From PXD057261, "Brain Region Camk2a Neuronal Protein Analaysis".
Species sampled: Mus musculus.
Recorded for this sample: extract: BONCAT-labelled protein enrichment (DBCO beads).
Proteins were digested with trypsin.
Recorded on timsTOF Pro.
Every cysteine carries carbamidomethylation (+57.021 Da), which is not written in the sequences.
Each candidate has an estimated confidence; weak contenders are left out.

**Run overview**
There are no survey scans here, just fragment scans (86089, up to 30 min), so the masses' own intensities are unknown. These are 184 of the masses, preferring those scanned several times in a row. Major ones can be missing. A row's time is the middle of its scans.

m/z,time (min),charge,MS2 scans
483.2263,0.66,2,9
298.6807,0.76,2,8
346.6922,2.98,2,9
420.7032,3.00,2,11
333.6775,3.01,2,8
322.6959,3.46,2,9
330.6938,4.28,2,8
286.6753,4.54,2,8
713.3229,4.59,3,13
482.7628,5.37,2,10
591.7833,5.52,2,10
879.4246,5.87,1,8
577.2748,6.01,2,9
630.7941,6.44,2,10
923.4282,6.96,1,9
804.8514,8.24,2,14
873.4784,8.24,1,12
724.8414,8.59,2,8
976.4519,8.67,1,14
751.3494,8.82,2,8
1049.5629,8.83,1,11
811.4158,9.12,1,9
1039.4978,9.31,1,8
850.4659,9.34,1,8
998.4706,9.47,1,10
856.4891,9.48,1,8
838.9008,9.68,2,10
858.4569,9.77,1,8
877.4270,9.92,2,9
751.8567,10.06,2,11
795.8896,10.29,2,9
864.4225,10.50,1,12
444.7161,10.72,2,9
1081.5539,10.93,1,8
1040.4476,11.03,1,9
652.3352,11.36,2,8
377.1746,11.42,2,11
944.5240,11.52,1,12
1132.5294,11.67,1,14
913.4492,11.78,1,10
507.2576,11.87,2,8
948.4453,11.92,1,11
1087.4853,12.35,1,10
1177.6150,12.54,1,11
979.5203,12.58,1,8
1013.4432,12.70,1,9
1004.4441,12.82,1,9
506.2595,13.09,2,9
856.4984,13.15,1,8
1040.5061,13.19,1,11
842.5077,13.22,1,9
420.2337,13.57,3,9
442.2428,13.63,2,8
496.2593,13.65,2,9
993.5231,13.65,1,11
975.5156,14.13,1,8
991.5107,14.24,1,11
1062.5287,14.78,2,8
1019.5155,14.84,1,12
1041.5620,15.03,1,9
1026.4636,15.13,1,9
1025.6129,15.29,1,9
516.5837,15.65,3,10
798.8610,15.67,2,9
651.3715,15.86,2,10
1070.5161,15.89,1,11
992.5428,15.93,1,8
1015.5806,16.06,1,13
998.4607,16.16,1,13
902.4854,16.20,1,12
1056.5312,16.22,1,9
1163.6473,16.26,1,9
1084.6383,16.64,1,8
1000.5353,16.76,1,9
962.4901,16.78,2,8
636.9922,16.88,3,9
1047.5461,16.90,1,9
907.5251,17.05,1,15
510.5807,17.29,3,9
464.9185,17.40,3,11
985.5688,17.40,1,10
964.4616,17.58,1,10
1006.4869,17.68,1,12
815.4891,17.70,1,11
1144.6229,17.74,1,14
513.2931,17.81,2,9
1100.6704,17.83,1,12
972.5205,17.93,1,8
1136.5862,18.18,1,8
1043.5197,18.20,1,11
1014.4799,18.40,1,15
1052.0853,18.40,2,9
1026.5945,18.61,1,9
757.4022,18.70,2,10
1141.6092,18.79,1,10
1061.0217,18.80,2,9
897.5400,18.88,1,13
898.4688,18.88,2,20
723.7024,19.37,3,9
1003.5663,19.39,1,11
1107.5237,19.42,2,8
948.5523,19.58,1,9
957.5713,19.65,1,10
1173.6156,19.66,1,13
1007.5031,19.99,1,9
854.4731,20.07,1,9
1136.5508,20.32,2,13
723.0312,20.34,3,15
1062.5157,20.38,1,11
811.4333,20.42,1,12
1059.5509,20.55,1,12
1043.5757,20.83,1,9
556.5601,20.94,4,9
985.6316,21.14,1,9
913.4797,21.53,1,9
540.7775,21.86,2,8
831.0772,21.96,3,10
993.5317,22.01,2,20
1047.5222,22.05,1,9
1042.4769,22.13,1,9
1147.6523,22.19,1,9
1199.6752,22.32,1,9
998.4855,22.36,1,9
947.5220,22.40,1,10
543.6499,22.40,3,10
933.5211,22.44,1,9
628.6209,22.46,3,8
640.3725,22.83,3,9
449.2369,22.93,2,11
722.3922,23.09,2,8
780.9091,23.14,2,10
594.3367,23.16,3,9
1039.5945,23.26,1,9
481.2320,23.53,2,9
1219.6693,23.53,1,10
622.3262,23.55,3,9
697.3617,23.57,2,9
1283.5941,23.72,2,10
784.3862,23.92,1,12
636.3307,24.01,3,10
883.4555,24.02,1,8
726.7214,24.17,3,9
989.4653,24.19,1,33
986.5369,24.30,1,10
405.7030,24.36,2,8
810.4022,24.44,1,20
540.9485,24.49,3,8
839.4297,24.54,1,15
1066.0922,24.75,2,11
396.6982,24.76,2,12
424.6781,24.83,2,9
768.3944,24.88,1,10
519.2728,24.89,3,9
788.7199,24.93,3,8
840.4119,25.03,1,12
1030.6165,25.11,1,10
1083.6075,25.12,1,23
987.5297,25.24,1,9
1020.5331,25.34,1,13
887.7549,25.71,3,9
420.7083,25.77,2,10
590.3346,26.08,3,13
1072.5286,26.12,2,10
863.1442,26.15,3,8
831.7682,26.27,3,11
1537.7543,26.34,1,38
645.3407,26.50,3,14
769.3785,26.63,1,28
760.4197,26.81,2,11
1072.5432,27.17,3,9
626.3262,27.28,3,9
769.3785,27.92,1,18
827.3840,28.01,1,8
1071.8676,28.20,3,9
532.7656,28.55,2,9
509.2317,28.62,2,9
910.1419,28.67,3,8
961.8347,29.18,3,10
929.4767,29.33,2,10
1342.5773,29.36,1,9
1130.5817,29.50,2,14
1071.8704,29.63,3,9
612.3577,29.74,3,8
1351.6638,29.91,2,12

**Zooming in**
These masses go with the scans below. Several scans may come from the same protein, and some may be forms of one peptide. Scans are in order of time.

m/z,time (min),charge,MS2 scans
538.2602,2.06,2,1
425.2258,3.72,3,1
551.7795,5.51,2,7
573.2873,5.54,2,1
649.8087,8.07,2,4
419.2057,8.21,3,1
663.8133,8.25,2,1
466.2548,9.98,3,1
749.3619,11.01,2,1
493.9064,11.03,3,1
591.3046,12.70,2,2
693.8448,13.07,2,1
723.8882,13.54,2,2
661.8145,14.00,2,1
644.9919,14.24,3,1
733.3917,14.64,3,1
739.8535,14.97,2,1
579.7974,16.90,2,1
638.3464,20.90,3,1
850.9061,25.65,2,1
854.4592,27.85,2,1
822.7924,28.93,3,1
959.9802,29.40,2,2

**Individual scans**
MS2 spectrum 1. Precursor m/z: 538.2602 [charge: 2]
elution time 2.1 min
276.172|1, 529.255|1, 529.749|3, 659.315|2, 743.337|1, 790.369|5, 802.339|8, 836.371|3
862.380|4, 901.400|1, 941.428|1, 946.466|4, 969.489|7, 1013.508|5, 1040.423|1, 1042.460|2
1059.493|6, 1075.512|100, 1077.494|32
Identified fragments:
790.369,y7
946.466,y8 +R
743.337,b6
901.400,b8 +SA
529.255,precursor-H2O^2
529.749,precursor-NH3^2
1075.512,precursor
Top hit: ERAEQESAR
Estimated confidence: 90%
Could also be: none
Source protein: Plectin (Plec, Q9QXS1)

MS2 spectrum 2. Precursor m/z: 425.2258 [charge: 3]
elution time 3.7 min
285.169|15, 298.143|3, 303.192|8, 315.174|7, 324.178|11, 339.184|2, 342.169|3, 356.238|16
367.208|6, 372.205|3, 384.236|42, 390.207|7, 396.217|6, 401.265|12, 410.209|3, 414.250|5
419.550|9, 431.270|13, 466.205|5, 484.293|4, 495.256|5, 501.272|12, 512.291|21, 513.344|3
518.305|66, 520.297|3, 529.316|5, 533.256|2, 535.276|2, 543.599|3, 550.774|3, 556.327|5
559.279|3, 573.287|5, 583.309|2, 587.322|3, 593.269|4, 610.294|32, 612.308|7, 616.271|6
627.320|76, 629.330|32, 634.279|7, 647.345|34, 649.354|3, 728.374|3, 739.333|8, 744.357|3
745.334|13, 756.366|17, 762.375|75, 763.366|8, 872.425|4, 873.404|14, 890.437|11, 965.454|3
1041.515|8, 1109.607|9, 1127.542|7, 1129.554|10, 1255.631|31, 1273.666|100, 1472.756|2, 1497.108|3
Identified fragments:
431.270,y3 +QRK
518.305,y4 +S
647.345,y5 +E
324.178,y5^2
762.375,y6 +D
890.437,y7 +Q
495.256,y8^2 +V
559.279,y9^2 +Q
285.169,b2 +RQ
384.236,b3 +V
512.291,b4 +Q
627.320,b5 +D
756.366,b6 +E
1127.542,b9 +SQR
414.250,y3-NH3
501.272,y4-NH3
629.330,y5-H2O
315.174,y5-H2O^2
744.357,y6-H2O
745.334,y6-NH3
872.425,y7-H2O
873.404,y7-NH3
550.774,y9-NH3^2
367.208,b3-NH3
610.294,b5-NH3
739.333,b6-NH3
356.238,a3
728.374,a6
419.550,precursor-NH3^3
1273.666,precursor
Top hit: RQVQDESQRK
Estimated confidence: 99%
Could also be: none
Source protein: Plectin (Plec, Q9QXS1)

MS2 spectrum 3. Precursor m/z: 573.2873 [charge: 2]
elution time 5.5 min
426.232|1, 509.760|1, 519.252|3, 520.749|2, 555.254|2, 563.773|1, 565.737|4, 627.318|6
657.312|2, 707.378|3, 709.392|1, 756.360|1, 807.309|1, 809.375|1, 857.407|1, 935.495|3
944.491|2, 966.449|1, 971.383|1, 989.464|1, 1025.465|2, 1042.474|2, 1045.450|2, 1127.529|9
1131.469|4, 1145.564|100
Compared with scan 2, this peptide measures about 128.10 Da lighter. The peaks in common include scan 2's b5 and b6. Shifted by that mass: that scan's y5 to 519.252 (y4 here).
Identified fragments:
519.252,y4
989.464,y8
627.318,b5
756.360,b6 +E
1145.564,precursor
Top hit: RQVQDESQR
Estimated confidence: 90%
Could also be: none
Source protein: Plectin (Plec, Q9QXS1)

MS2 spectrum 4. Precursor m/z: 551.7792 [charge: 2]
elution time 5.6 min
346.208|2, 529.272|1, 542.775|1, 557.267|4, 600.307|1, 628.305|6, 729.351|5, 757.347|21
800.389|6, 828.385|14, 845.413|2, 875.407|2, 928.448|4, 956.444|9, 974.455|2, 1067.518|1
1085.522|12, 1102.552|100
Identified fragments:
346.208,y3 +AQK
875.407,y8
557.267,b5
628.305,b6 +A
757.347,b7 +E
828.385,b8 +A
956.444,b9 +Q
529.272,a5
600.307,a6
729.351,a7
800.389,a8
928.448,a9
542.775,precursor-H2O^2
1102.552,precursor
Top hit: ARAEEAEAQK
Estimated confidence: 99%
Could also be: none
Source protein: Plectin (Plec, Q9QXS1)

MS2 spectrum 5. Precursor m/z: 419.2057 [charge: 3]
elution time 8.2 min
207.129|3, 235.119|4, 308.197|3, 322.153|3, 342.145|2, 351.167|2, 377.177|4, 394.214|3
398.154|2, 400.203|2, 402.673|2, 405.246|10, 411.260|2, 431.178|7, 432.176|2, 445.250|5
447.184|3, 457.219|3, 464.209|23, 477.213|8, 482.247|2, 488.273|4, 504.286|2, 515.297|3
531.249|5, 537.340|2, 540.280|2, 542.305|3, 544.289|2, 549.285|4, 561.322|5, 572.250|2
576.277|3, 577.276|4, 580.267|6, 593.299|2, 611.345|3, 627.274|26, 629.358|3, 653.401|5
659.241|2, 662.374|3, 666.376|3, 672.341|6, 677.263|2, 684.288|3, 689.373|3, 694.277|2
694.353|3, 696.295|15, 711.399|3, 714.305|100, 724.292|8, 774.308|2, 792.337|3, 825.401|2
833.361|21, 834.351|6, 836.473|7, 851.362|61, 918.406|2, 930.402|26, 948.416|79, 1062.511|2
Identified fragments:
377.177,y3 +SDR
464.209,y4 +S
627.274,y5 +Y
714.305,y6 +S
851.362,y7 +H
948.416,y8 +P
531.249,y9^2 +L
308.197,b3 +PPL
405.246,b4 +P
542.305,b5 +H
447.184,y4-NH3
696.295,y6-H2O
833.361,y7-H2O
930.402,y8-H2O
235.119,int(PH)
322.153,int(PHS)
Top hit: PPLPHSYSSDR
Estimated confidence: 99%
Could also be: none
Source protein: Sorbin and SH3 domain-containing protein 2 (Sorbs2, Q3UTJ2)

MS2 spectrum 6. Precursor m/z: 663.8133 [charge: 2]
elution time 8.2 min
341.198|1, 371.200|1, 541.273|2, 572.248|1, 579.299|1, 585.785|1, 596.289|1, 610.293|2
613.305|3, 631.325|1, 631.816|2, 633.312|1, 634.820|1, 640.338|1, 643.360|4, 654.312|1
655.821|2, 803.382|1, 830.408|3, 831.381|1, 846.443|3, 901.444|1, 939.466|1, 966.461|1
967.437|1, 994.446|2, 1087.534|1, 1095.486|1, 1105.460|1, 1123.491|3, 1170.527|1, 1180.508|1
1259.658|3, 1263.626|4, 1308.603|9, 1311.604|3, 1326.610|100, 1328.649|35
Identified fragments:
1170.527,y9
371.200,b3 +RVD
613.305,b5 +QN
831.381,b6 +W[Dioxidation]
994.446,b7 +Y
1123.491,b8 +E
1180.508,b9 +G
596.289,b5-NH3
1105.460,b8-H2O
803.382,a6
1326.610,precursor
Top hit: RVDQNW[Dioxidation]YEGK
Estimated confidence: 40%
Could also be: something else (prob. 60%)
Source protein: Sorbin and SH3 domain-containing protein 2 (Sorbs2, Q3UTJ2), if the peptide is right

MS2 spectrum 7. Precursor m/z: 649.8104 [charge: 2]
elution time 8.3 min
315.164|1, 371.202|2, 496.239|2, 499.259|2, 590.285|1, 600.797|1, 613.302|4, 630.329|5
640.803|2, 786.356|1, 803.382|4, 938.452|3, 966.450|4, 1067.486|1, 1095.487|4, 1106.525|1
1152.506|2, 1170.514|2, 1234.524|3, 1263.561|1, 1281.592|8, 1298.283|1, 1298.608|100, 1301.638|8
Identified fragments:
496.239,y4
371.202,b3 +RVD
499.259,b4 +Q
613.302,b5 +N
803.382,b6 +W[Trp->Kynurenin]
966.450,b7 +Y
1095.487,b8 +E
1152.506,b9 +G
315.164,y3-H2O
786.356,b6-NH3
938.452,a7
1067.486,a8
640.803,precursor-H2O^2
1298.608,precursor
Top hit: RVDQNW[Trp->Kynurenin]YEGK
Estimated confidence: 90%
Could also be: none
Source protein: Sorbin and SH3 domain-containing protein 2 (Sorbs2, Q3UTJ2)

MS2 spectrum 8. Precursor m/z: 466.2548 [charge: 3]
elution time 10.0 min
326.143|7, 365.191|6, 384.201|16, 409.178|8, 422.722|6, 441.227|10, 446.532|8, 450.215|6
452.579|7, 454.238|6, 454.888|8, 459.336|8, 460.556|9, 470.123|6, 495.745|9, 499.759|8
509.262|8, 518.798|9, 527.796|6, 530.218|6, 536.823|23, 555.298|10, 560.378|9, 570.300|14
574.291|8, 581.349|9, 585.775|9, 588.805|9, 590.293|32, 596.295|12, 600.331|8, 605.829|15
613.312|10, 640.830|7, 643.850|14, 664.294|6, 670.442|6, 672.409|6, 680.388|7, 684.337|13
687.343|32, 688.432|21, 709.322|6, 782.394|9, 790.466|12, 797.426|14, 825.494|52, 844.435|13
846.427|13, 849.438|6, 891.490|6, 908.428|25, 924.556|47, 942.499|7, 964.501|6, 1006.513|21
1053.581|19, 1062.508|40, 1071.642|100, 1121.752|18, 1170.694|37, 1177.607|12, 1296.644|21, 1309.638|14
Identified fragments:
459.336,y4
560.378,y5 +T
688.432,y6 +Q
825.494,y7 +H
924.556,y8 +V
1071.642,y9 +F
1170.694,y10 +V
709.322,b6
527.796,y9-NH3^2
365.191,int(VHQ)
384.201,int(FVH)
Top hit: [Glu->pyro-Glu]-EDVFVHQTAIKK
Estimated confidence: 45%
Could also be: something else (prob. 55%)
Source protein: Y-box-binding protein 1 (Ybx1, P62960) (or a close relative), if the peptide is right

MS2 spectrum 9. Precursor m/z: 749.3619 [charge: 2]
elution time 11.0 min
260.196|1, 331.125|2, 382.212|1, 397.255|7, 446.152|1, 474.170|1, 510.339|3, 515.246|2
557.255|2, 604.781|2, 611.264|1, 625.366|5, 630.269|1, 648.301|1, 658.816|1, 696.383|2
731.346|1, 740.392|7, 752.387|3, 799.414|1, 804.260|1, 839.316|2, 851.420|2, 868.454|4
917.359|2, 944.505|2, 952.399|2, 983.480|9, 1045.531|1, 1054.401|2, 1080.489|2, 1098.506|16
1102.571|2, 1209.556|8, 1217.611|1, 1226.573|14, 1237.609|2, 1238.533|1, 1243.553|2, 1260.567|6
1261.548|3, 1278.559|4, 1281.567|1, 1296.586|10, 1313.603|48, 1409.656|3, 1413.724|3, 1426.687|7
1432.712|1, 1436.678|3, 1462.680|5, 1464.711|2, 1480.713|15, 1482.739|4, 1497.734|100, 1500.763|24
Identified fragments:
260.196,y2 +LK
397.255,y3 +H
510.339,y4 +I
625.366,y5 +D
740.392,y6 +D
868.454,y7 +Q
983.480,y8 +D
1098.506,y9 +D
1226.573,y10 +Q
1313.603,y11 +S
1426.687,y12 +L
515.246,b5
630.269,b6 +D
1238.533,b11
851.420,y7-NH3
1080.489,y9-H2O
604.781,y10-H2O^2
1296.586,y11-NH3
648.301,y11-H2O^2
1409.656,y12-NH3
382.212,b4-H2O
331.125,int(SQD)
446.152,int(SQDD)
Top hit: ALSQDDQDDIHLK
Estimated confidence: 99%
Could also be: none
Source protein: Ras-specific guanine nucleotide-releasing factor 2 (Rasgrf2, P70392)

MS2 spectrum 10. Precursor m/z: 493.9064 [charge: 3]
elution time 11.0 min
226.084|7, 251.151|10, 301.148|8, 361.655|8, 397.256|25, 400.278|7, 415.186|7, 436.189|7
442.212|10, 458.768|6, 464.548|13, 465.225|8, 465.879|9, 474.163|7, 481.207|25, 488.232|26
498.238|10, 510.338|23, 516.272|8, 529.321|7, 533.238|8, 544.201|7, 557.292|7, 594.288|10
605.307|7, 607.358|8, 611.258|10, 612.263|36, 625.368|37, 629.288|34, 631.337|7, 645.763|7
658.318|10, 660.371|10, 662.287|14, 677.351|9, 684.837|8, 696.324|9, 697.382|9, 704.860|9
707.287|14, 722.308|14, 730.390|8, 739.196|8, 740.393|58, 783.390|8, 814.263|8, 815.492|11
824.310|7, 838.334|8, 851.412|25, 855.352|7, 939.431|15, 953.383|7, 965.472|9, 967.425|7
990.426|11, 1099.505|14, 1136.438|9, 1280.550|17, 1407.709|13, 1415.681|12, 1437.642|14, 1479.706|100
Identified fragments:
397.256,y3 +HLK
510.338,y4 +I
625.368,y5 +D
740.393,y6 +D
965.472,y8 +D[Dehydrated]Q
612.263,b6
855.352,b8 +QD
607.358,y5-H2O
696.324,y12-NH3^2
722.308,b7-H2O
488.232,precursor-NH3^3
1479.706,precursor
481.207,int(DDIH)
Top hit: ALSQDD[Dehydrated]QDDIHLK
Estimated confidence: 25%
Could also be: ALSQD[Dehydrated]DQDDIHLK (prob. 5%); something else (prob. 70%)
The site of the modification is ambiguous.
Source protein: Ras-specific guanine nucleotide-releasing factor 2 (Rasgrf2, P70392), if the peptide is right

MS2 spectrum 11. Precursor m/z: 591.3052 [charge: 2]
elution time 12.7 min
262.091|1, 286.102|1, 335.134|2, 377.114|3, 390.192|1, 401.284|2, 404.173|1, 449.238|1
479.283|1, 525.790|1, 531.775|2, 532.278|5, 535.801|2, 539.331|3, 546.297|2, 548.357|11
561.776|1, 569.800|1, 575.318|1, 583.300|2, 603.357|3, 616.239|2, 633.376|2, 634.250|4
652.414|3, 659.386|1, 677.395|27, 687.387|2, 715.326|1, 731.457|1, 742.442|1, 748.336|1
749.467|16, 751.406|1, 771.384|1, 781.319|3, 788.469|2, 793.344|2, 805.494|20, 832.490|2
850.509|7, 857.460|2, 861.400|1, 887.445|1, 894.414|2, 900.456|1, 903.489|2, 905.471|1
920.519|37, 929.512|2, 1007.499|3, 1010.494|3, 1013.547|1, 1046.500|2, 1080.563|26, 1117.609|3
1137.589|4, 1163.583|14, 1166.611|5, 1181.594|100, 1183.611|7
Identified fragments:
401.284,y3 +IIR
548.357,y4 +F
677.395,y5 +E
805.494,y6 +K
920.519,y7 +D
1080.563,y8 +C
377.114,b3 +TCD
634.250,b5 +KE
781.319,b6 +F
894.414,b7 +I
1007.499,b8 +I
659.386,y5-H2O
788.469,y6-NH3
903.489,y7-NH3
531.775,y8-H2O^2
616.239,b5-H2O
1181.594,precursor
Top hit: TCDKEFIIR
Estimated confidence: 99%
Could also be: none
Source protein: Ras-specific guanine nucleotide-releasing factor 2 (Rasgrf2, P70392)

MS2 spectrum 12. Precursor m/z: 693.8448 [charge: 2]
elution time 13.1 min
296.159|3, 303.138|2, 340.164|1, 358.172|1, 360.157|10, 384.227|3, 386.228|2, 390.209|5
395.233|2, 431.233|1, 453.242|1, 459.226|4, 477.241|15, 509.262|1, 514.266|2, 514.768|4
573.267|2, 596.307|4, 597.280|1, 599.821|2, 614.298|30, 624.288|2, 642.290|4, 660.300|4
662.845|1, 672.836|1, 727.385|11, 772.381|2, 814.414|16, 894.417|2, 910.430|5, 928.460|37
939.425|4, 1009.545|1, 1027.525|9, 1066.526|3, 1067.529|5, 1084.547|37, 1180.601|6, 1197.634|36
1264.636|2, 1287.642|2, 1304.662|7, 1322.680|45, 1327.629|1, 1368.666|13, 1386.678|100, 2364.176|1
Identified fragments:
390.209,y4
477.241,y5 +S
614.298,y6 +H
727.385,y7 +I
814.414,y8 +S
928.460,y9 +N
1027.525,y10 +V
514.266,y10^2
1084.547,y11 +G
1197.634,y12 +I
303.138,b2 +[Acetyl]-M[Oxidation]I
360.157,b3 +G
459.226,b4 +V
573.267,b5 +N
660.300,b6 +S
1066.526,y11-H2O
1067.529,y11-NH3
1180.601,y12-NH3
296.159,b3-CH4SO
642.290,b6-H2O
431.233,a4
1386.678,precursor
358.172,int(GVNS)
Top hit: [Acetyl]-M[Oxidation]IGVNSIHSSAGR
Estimated confidence: 99%
Could also be: none
Source protein: Isoform 2 of PH and SEC7 domain-containing protein 1 (Psd, Q5DTT2-2)

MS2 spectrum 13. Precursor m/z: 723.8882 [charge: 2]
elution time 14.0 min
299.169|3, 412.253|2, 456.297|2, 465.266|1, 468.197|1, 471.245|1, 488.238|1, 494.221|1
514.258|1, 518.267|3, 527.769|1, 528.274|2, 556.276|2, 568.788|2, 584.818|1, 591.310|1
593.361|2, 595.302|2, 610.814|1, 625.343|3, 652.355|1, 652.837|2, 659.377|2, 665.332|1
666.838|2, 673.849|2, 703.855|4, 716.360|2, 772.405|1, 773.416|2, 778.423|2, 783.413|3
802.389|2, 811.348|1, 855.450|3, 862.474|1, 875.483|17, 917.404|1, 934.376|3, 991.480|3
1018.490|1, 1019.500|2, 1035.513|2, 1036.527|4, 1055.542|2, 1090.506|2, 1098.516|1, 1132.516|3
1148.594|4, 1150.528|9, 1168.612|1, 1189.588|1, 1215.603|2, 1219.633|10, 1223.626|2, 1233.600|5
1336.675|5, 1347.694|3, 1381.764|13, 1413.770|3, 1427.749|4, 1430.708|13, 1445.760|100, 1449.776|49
Identified fragments:
456.297,y4
593.361,y5 +H
778.423,y7 +AN
875.483,y8 +P
1035.513,y9 +C
518.267,y9^2
1148.594,y10 +L
1219.633,y11 +A
299.169,b3 +NLA
412.253,b4 +L
991.480,b9
1018.490,y9-NH3
Top hit: NLALCPANHAPLR
Estimated confidence: 99%
Could also be: none
Source protein: Catenin beta-1 (Ctnnb1, Q02248)

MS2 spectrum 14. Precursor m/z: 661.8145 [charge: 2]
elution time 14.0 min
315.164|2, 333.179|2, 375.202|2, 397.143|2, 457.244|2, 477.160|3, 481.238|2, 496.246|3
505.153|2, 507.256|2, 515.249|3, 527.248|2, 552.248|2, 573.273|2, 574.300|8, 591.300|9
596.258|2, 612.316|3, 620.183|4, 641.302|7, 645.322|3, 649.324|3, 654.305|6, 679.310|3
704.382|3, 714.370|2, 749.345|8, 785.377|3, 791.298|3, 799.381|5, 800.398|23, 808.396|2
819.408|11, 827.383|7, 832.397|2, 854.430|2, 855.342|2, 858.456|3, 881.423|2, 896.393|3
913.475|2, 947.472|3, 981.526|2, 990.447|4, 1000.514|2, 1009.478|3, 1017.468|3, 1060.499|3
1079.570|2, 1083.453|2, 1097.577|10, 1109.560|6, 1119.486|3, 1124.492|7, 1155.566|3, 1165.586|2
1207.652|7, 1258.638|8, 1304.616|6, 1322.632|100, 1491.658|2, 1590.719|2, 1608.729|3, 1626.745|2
Identified fragments:
333.179,y3 +EGK
496.246,y4 +Y
641.302,b5
827.383,b6 +W
990.447,b7 +Y
1119.486,b8 +E
315.164,y3-H2O
Top hit: [Formyl]-RVDQNWYEGK
Estimated confidence: 30%
Could also be: something else (prob. 70%)
Source protein: Sorbin and SH3 domain-containing protein 2 (Sorbs2, Q3UTJ2), if the peptide is right

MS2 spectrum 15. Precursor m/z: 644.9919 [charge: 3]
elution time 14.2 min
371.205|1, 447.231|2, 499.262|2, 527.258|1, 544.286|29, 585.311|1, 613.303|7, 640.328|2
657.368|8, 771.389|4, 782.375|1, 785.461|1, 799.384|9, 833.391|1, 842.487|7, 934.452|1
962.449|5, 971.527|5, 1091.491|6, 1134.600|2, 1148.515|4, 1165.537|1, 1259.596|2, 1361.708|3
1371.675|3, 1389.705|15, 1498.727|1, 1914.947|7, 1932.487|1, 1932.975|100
Compared with scan 7, the neutral mass is about 634.35 Da heavier. Shared peaks include that scan's b3, b4 and b5.
Identified fragments:
447.231,y4
544.286,y5 +P
657.368,y6 +I
785.461,y7 +K
842.487,y8 +G
971.527,y9 +E
1134.600,y10 +Y
371.205,b3 +RVD
499.262,b4 +Q
613.303,b5 +N
799.384,b6 +W
962.449,b7 +Y
1091.491,b8 +E
1148.515,b9 +G
1389.705,b11 +KI
527.258,y5-NH3
1259.596,b10-NH3
1371.675,b11-H2O
585.311,a5
771.389,a6
934.452,a7
1932.975,precursor
Top hit: RVDQNWYEGKIPGTNR
Estimated confidence: 99%
Could also be: none
Source protein: Sorbin and SH3 domain-containing protein 2 (Sorbs2, Q3UTJ2)

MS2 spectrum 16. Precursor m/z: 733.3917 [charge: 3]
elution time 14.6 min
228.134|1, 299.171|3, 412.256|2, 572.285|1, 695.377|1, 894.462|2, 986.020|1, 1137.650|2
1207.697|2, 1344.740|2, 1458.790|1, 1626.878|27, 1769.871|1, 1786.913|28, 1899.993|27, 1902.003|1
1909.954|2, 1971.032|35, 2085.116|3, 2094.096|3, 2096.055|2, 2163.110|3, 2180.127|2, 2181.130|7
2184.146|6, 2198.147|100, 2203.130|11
Against scan 13, the neutral mass is about 751.39 Da heavier. Shared peaks include that scan's b3 and b4. Moved by the same mass: scan 13's y4 to 1207.697 (y11 here), y5 to 1344.740 (y12 here), y8 to 1626.878 (y15 here), y9 to 1786.913 (y16 here), y10 to 1899.993 (y17 here).
Identified fragments:
1207.697,y11
1344.740,y12 +H
1458.790,y13 +N
1626.878,y15 +PA
1786.913,y16 +C
1899.993,y17 +L
1971.032,y18 +A
986.020,y18^2
695.377,y19^3 +L
228.134,b2 +NL
299.171,b3 +A
412.256,b4 +L
572.285,b5 +C
1769.871,y16-NH3
1909.954,b18-NH3
2198.147,precursor
Top hit: NLALCPANHAPLREQGAIPR
Estimated confidence: 90%
Could also be: none
Source protein: Catenin beta-1 (Ctnnb1, Q02248)

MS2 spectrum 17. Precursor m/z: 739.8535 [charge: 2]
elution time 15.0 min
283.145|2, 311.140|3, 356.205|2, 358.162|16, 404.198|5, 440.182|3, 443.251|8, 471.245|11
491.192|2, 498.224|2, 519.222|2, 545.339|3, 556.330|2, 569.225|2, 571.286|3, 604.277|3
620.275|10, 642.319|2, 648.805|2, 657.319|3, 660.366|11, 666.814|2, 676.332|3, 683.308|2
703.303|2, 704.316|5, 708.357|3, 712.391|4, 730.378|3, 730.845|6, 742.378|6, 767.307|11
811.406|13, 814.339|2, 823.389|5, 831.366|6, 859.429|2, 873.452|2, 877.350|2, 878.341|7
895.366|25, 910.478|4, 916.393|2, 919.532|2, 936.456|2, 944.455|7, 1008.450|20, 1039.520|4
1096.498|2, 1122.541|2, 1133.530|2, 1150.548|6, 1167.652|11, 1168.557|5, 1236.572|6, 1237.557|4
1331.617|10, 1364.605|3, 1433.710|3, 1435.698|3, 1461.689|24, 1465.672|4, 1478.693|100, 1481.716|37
Identified fragments:
404.198,y3 +CPK
519.222,y4 +D
620.275,y5 +T
767.307,y6 +M[Oxidation]
895.366,y7 +Q
1008.450,y8 +I
1236.572,y10 +DI
683.308,y11^2 +E
358.162,b3 +LED
471.245,b4 +I
712.391,b6 +IQ
859.429,b7 +M[Oxidation]
831.366,y7-CH4SO
877.350,y7-H2O
878.341,y7-NH3
944.455,y8-CH4SO
443.251,a4
730.845,precursor-H2O^2
1478.693,precursor
Top hit: LEDIIQM[Oxidation]TDCPK
Estimated confidence: 99%
Could also be: none
Source protein: Ras-specific guanine nucleotide-releasing factor 2 (Rasgrf2, P70392)

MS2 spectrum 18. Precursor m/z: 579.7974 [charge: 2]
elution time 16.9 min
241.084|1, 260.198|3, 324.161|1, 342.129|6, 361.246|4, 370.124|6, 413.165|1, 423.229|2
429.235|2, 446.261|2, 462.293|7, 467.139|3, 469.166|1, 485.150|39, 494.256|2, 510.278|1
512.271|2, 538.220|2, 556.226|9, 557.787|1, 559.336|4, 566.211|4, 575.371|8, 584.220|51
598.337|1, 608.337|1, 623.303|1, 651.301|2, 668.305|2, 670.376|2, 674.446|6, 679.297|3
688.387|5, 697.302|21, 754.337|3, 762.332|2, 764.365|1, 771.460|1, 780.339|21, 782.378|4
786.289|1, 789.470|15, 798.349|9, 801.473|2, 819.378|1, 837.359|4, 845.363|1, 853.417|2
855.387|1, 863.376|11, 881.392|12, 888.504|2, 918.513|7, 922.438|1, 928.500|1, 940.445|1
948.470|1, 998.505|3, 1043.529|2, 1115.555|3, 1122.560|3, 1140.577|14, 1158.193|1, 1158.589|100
Identified fragments: none
Top hit: none found

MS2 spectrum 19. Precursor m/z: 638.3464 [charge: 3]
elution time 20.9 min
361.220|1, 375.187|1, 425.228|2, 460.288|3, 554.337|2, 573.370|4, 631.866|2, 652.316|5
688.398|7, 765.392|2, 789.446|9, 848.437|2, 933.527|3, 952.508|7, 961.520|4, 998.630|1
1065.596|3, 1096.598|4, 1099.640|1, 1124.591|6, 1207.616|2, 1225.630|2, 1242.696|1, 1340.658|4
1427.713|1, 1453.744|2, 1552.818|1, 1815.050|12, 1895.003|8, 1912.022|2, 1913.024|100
Identified fragments:
361.220,y3 +VSR
460.288,y4 +V
573.370,y5 +L
688.398,y6 +D
789.446,y7 +T
952.508,y8 +Y
1065.596,y9 +L
652.316,b5
375.187,b6^2 +P
848.437,b7 +V
961.520,b8 +L
1124.591,b9 +Y
1225.630,b10 +T
1340.658,b11 +D
1453.744,b12 +L
1552.818,b13 +V
554.337,b5-H3PO4
1207.616,b10-H2O
1242.696,b11-H3PO4
933.527,a8
1913.024,precursor
Top hit: SRS[Phospho]LKPVLYTDLVVSR
Estimated confidence: 60%
Could also be: S[Phospho]RSLKPVLYTDLVVSR (prob. 30%); something else (prob. 10%)
The site of the modification is ambiguous.
Source protein: Isoform 2 of PH and SEC7 domain-containing protein 1 (Psd, Q5DTT2-2)

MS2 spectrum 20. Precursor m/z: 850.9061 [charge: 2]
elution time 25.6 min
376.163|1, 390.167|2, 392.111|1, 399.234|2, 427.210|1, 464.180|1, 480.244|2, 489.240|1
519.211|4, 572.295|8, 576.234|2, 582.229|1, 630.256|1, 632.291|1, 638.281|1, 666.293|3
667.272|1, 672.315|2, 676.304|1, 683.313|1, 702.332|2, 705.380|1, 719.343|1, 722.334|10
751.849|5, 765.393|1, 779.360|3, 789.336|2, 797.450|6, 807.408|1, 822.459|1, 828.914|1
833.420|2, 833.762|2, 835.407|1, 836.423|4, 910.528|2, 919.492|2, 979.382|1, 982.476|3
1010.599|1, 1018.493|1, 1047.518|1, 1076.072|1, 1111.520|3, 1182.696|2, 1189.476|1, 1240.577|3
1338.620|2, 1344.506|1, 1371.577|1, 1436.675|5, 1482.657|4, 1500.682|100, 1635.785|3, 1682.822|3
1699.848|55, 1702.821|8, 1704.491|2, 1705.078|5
Identified fragments:
722.334,y6
835.407,y7 +L
982.476,y8 +F
1111.520,y9 +E
1240.577,y10 +E
702.332,y11^2 +Y
1500.682,y12 +P
1436.675,y12-CH4SO
1482.657,y12-H2O
1018.493,b9-H2O
390.167,int(PYE)
519.211,int(PYEE)
779.360,int(PYEEFL)
Top hit: SIPYEEFLGQGWM[Oxidation]K
Estimated confidence: 99%
Could also be: none
Source protein: Ras-specific guanine nucleotide-releasing factor 2 (Rasgrf2, P70392)

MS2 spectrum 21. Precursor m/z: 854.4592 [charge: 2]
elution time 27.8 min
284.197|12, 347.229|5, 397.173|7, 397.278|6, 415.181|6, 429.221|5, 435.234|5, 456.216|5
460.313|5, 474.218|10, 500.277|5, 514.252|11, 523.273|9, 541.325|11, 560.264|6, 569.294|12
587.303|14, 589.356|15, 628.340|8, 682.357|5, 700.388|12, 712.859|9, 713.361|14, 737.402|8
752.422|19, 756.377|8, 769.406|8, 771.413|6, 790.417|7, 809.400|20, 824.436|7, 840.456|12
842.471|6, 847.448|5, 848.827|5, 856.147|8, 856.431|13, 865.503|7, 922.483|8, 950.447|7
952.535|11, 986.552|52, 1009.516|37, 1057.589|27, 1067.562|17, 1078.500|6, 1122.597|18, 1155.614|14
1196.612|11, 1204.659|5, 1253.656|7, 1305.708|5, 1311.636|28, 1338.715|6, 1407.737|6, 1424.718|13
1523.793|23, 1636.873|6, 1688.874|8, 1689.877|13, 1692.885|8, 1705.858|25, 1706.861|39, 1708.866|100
Identified fragments:
347.229,y3 +SLK
460.313,y4 +L
589.356,y5 +E
752.422,y6 +Y
865.503,y7 +L
952.535,y8 +S
1067.562,y9 +D
1196.612,y10 +E
1311.636,y11 +D
1424.718,y12 +I
712.859,y12^2
1523.793,y13 +V
1636.873,y14 +L
284.197,b3 +ALV
397.278,b4 +I
756.377,b7 +DED
713.361,y12^2+i
Top hit: ALVIDEDSLYELSLK
Estimated confidence: 99%
Could also be: none
Source protein: Ras-specific guanine nucleotide-releasing factor 2 (Rasgrf2, P70392)
Likely interfering peptide: SLSDALISLQM[Oxidation]VYPR (2+), giving y3 435.234, b5 474.218, b6 587.303, b7 700.388, y6 809.400, y7 922.483, y8 1009.516, y9 1122.597

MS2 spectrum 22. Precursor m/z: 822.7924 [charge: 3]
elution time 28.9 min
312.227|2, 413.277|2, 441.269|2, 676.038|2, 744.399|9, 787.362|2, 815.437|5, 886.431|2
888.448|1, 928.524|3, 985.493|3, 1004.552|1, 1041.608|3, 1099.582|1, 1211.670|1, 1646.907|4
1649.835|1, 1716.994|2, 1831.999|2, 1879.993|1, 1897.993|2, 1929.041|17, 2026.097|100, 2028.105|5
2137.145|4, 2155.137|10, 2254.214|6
Identified fragments:
744.399,y6
815.437,y7 +A
928.524,y8 +L
1041.608,y9 +L
1831.999,y17
1929.041,y18 +P
2026.097,y19 +P
2155.137,y20 +E
2254.214,y21 +V
312.227,b3 +IVV
441.269,b4 +E
1004.552,y19-H2O^2
2137.145,y20-H2O
413.277,a4
Top hit: IVVEPPDAASFTVVLLAPSRQEK
Estimated confidence: 90%
Could also be: none
Source protein: Ras-specific guanine nucleotide-releasing factor 2 (Rasgrf2, P70392)

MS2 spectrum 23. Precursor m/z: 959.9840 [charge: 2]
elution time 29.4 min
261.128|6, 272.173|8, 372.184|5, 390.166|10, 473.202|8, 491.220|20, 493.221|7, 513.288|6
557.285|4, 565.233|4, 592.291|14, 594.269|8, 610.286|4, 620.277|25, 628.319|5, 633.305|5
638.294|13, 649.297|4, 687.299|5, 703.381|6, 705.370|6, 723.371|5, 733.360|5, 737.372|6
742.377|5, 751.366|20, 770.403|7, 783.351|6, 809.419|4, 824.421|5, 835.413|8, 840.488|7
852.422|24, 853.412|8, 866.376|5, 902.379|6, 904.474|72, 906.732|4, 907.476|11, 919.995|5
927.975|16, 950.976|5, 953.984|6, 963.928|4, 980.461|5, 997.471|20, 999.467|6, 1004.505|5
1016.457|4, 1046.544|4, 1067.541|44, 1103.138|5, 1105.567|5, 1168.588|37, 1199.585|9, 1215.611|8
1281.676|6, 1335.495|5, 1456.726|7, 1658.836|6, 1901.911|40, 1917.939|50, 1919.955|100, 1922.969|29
Identified fragments:
272.173,y2 +PR
904.474,y7
1067.541,y8 +Y
1168.588,y9 +T
1281.676,y10 +L
1658.836,y13 +ETF
261.128,b2 +M[Oxidation]L
491.220,b4 +ET
638.294,b5 +F
852.422,b7 +LT
620.277,b5-H2O
733.360,b6-H2O
997.471,b8-H2O
824.421,a7
950.976,precursor-H2O^2
Top hit: M[Oxidation]LETFLTYPM[Oxidation]FQIPR
Estimated confidence: 99%
Could also be: none
Source protein: Ras-specific guanine nucleotide-releasing factor 2 (Rasgrf2, P70392)

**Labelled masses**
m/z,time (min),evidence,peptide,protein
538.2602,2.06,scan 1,ERAEQESAR,Plec
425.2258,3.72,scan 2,RQVQDESQRK,Plec
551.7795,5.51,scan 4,ARAEEAEAQK,Plec
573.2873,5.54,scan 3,RQVQDESQR,Plec
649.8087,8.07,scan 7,RVDQNW[Trp->Kynurenin]YEGK,Sorbs2
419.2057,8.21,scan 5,PPLPHSYSSDR,Sorbs2
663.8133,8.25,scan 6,RVDQNW[Dioxidation]YEGK (only a guess),"Sorbs2, if the peptide is right"
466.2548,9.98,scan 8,[Glu->pyro-Glu]-EDVFVHQTAIKK (only a guess),"Ybx1 (or a close relative), if the peptide is right"
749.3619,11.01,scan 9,ALSQDDQDDIHLK,Rasgrf2
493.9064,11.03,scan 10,ALSQDD[Dehydrated]QDDIHLK (only a guess),"Rasgrf2, if the peptide is right"
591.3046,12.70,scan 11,TCDKEFIIR,Rasgrf2
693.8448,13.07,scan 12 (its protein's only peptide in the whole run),[Acetyl]-M[Oxidation]IGVNSIHSSAGR,Psd (rests on one peptide)
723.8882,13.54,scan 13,NLALCPANHAPLR,Ctnnb1
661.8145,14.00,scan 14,[Formyl]-RVDQNWYEGK (only a guess),"Sorbs2, if the peptide is right"
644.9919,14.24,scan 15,RVDQNWYEGKIPGTNR,Sorbs2
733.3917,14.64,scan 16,NLALCPANHAPLREQGAIPR,Ctnnb1
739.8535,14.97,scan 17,LEDIIQM[Oxidation]TDCPK,Rasgrf2
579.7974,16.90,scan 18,unknown,-
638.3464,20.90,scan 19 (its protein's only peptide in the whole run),SRS[Phospho]LKPVLYTDLVVSR (site uncertain),Psd (rests on one peptide)
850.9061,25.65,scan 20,SIPYEEFLGQGWM[Oxidation]K,Rasgrf2
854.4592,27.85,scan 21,ALVIDEDSLYELSLK,Rasgrf2
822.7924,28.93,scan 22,IVVEPPDAASFTVVLLAPSRQEK,Rasgrf2
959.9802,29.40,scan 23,M[Oxidation]LETFLTYPM[Oxidation]FQIPR,Rasgrf2

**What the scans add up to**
- Scans 1, 2, 3 and 4: 4 peptides of Plectin (Plec, Q9QXS1). These scans cover residues 1625-1634, 1646-1655 and 2171-2179 of its 4691 residues.
- Scans 5, 7 and 15: 3 peptides of Sorbin and SH3 domain-containing protein 2 (Sorbs2, Q3UTJ2). These scans cover residues 1050-1065 and 1090-1100 of its 1180 residues. Scans 6 and 14 may belong here too.
- Scans 9, 11, 17, 20, 21, 22 and 23: 7 peptides of Ras-specific guanine nucleotide-releasing factor 2 (Rasgrf2, P70392). These scans cover residues 376-390, 554-576, 855-863, 922-946, 972-985 and 1168-1182 of its 1189 residues. Scan 10 may belong here too.
- Scans 12 and 19: 2 peptides of Isoform 2 of PH and SEC7 domain-containing protein 1 (Psd, Q5DTT2-2). These scans cover residues 1-13 and 42-57 of its 393 residues.
- Scans 13 and 16: 2 peptides of Catenin beta-1 (Ctnnb1, Q02248). These scans cover residues 516-535 of its 781 residues.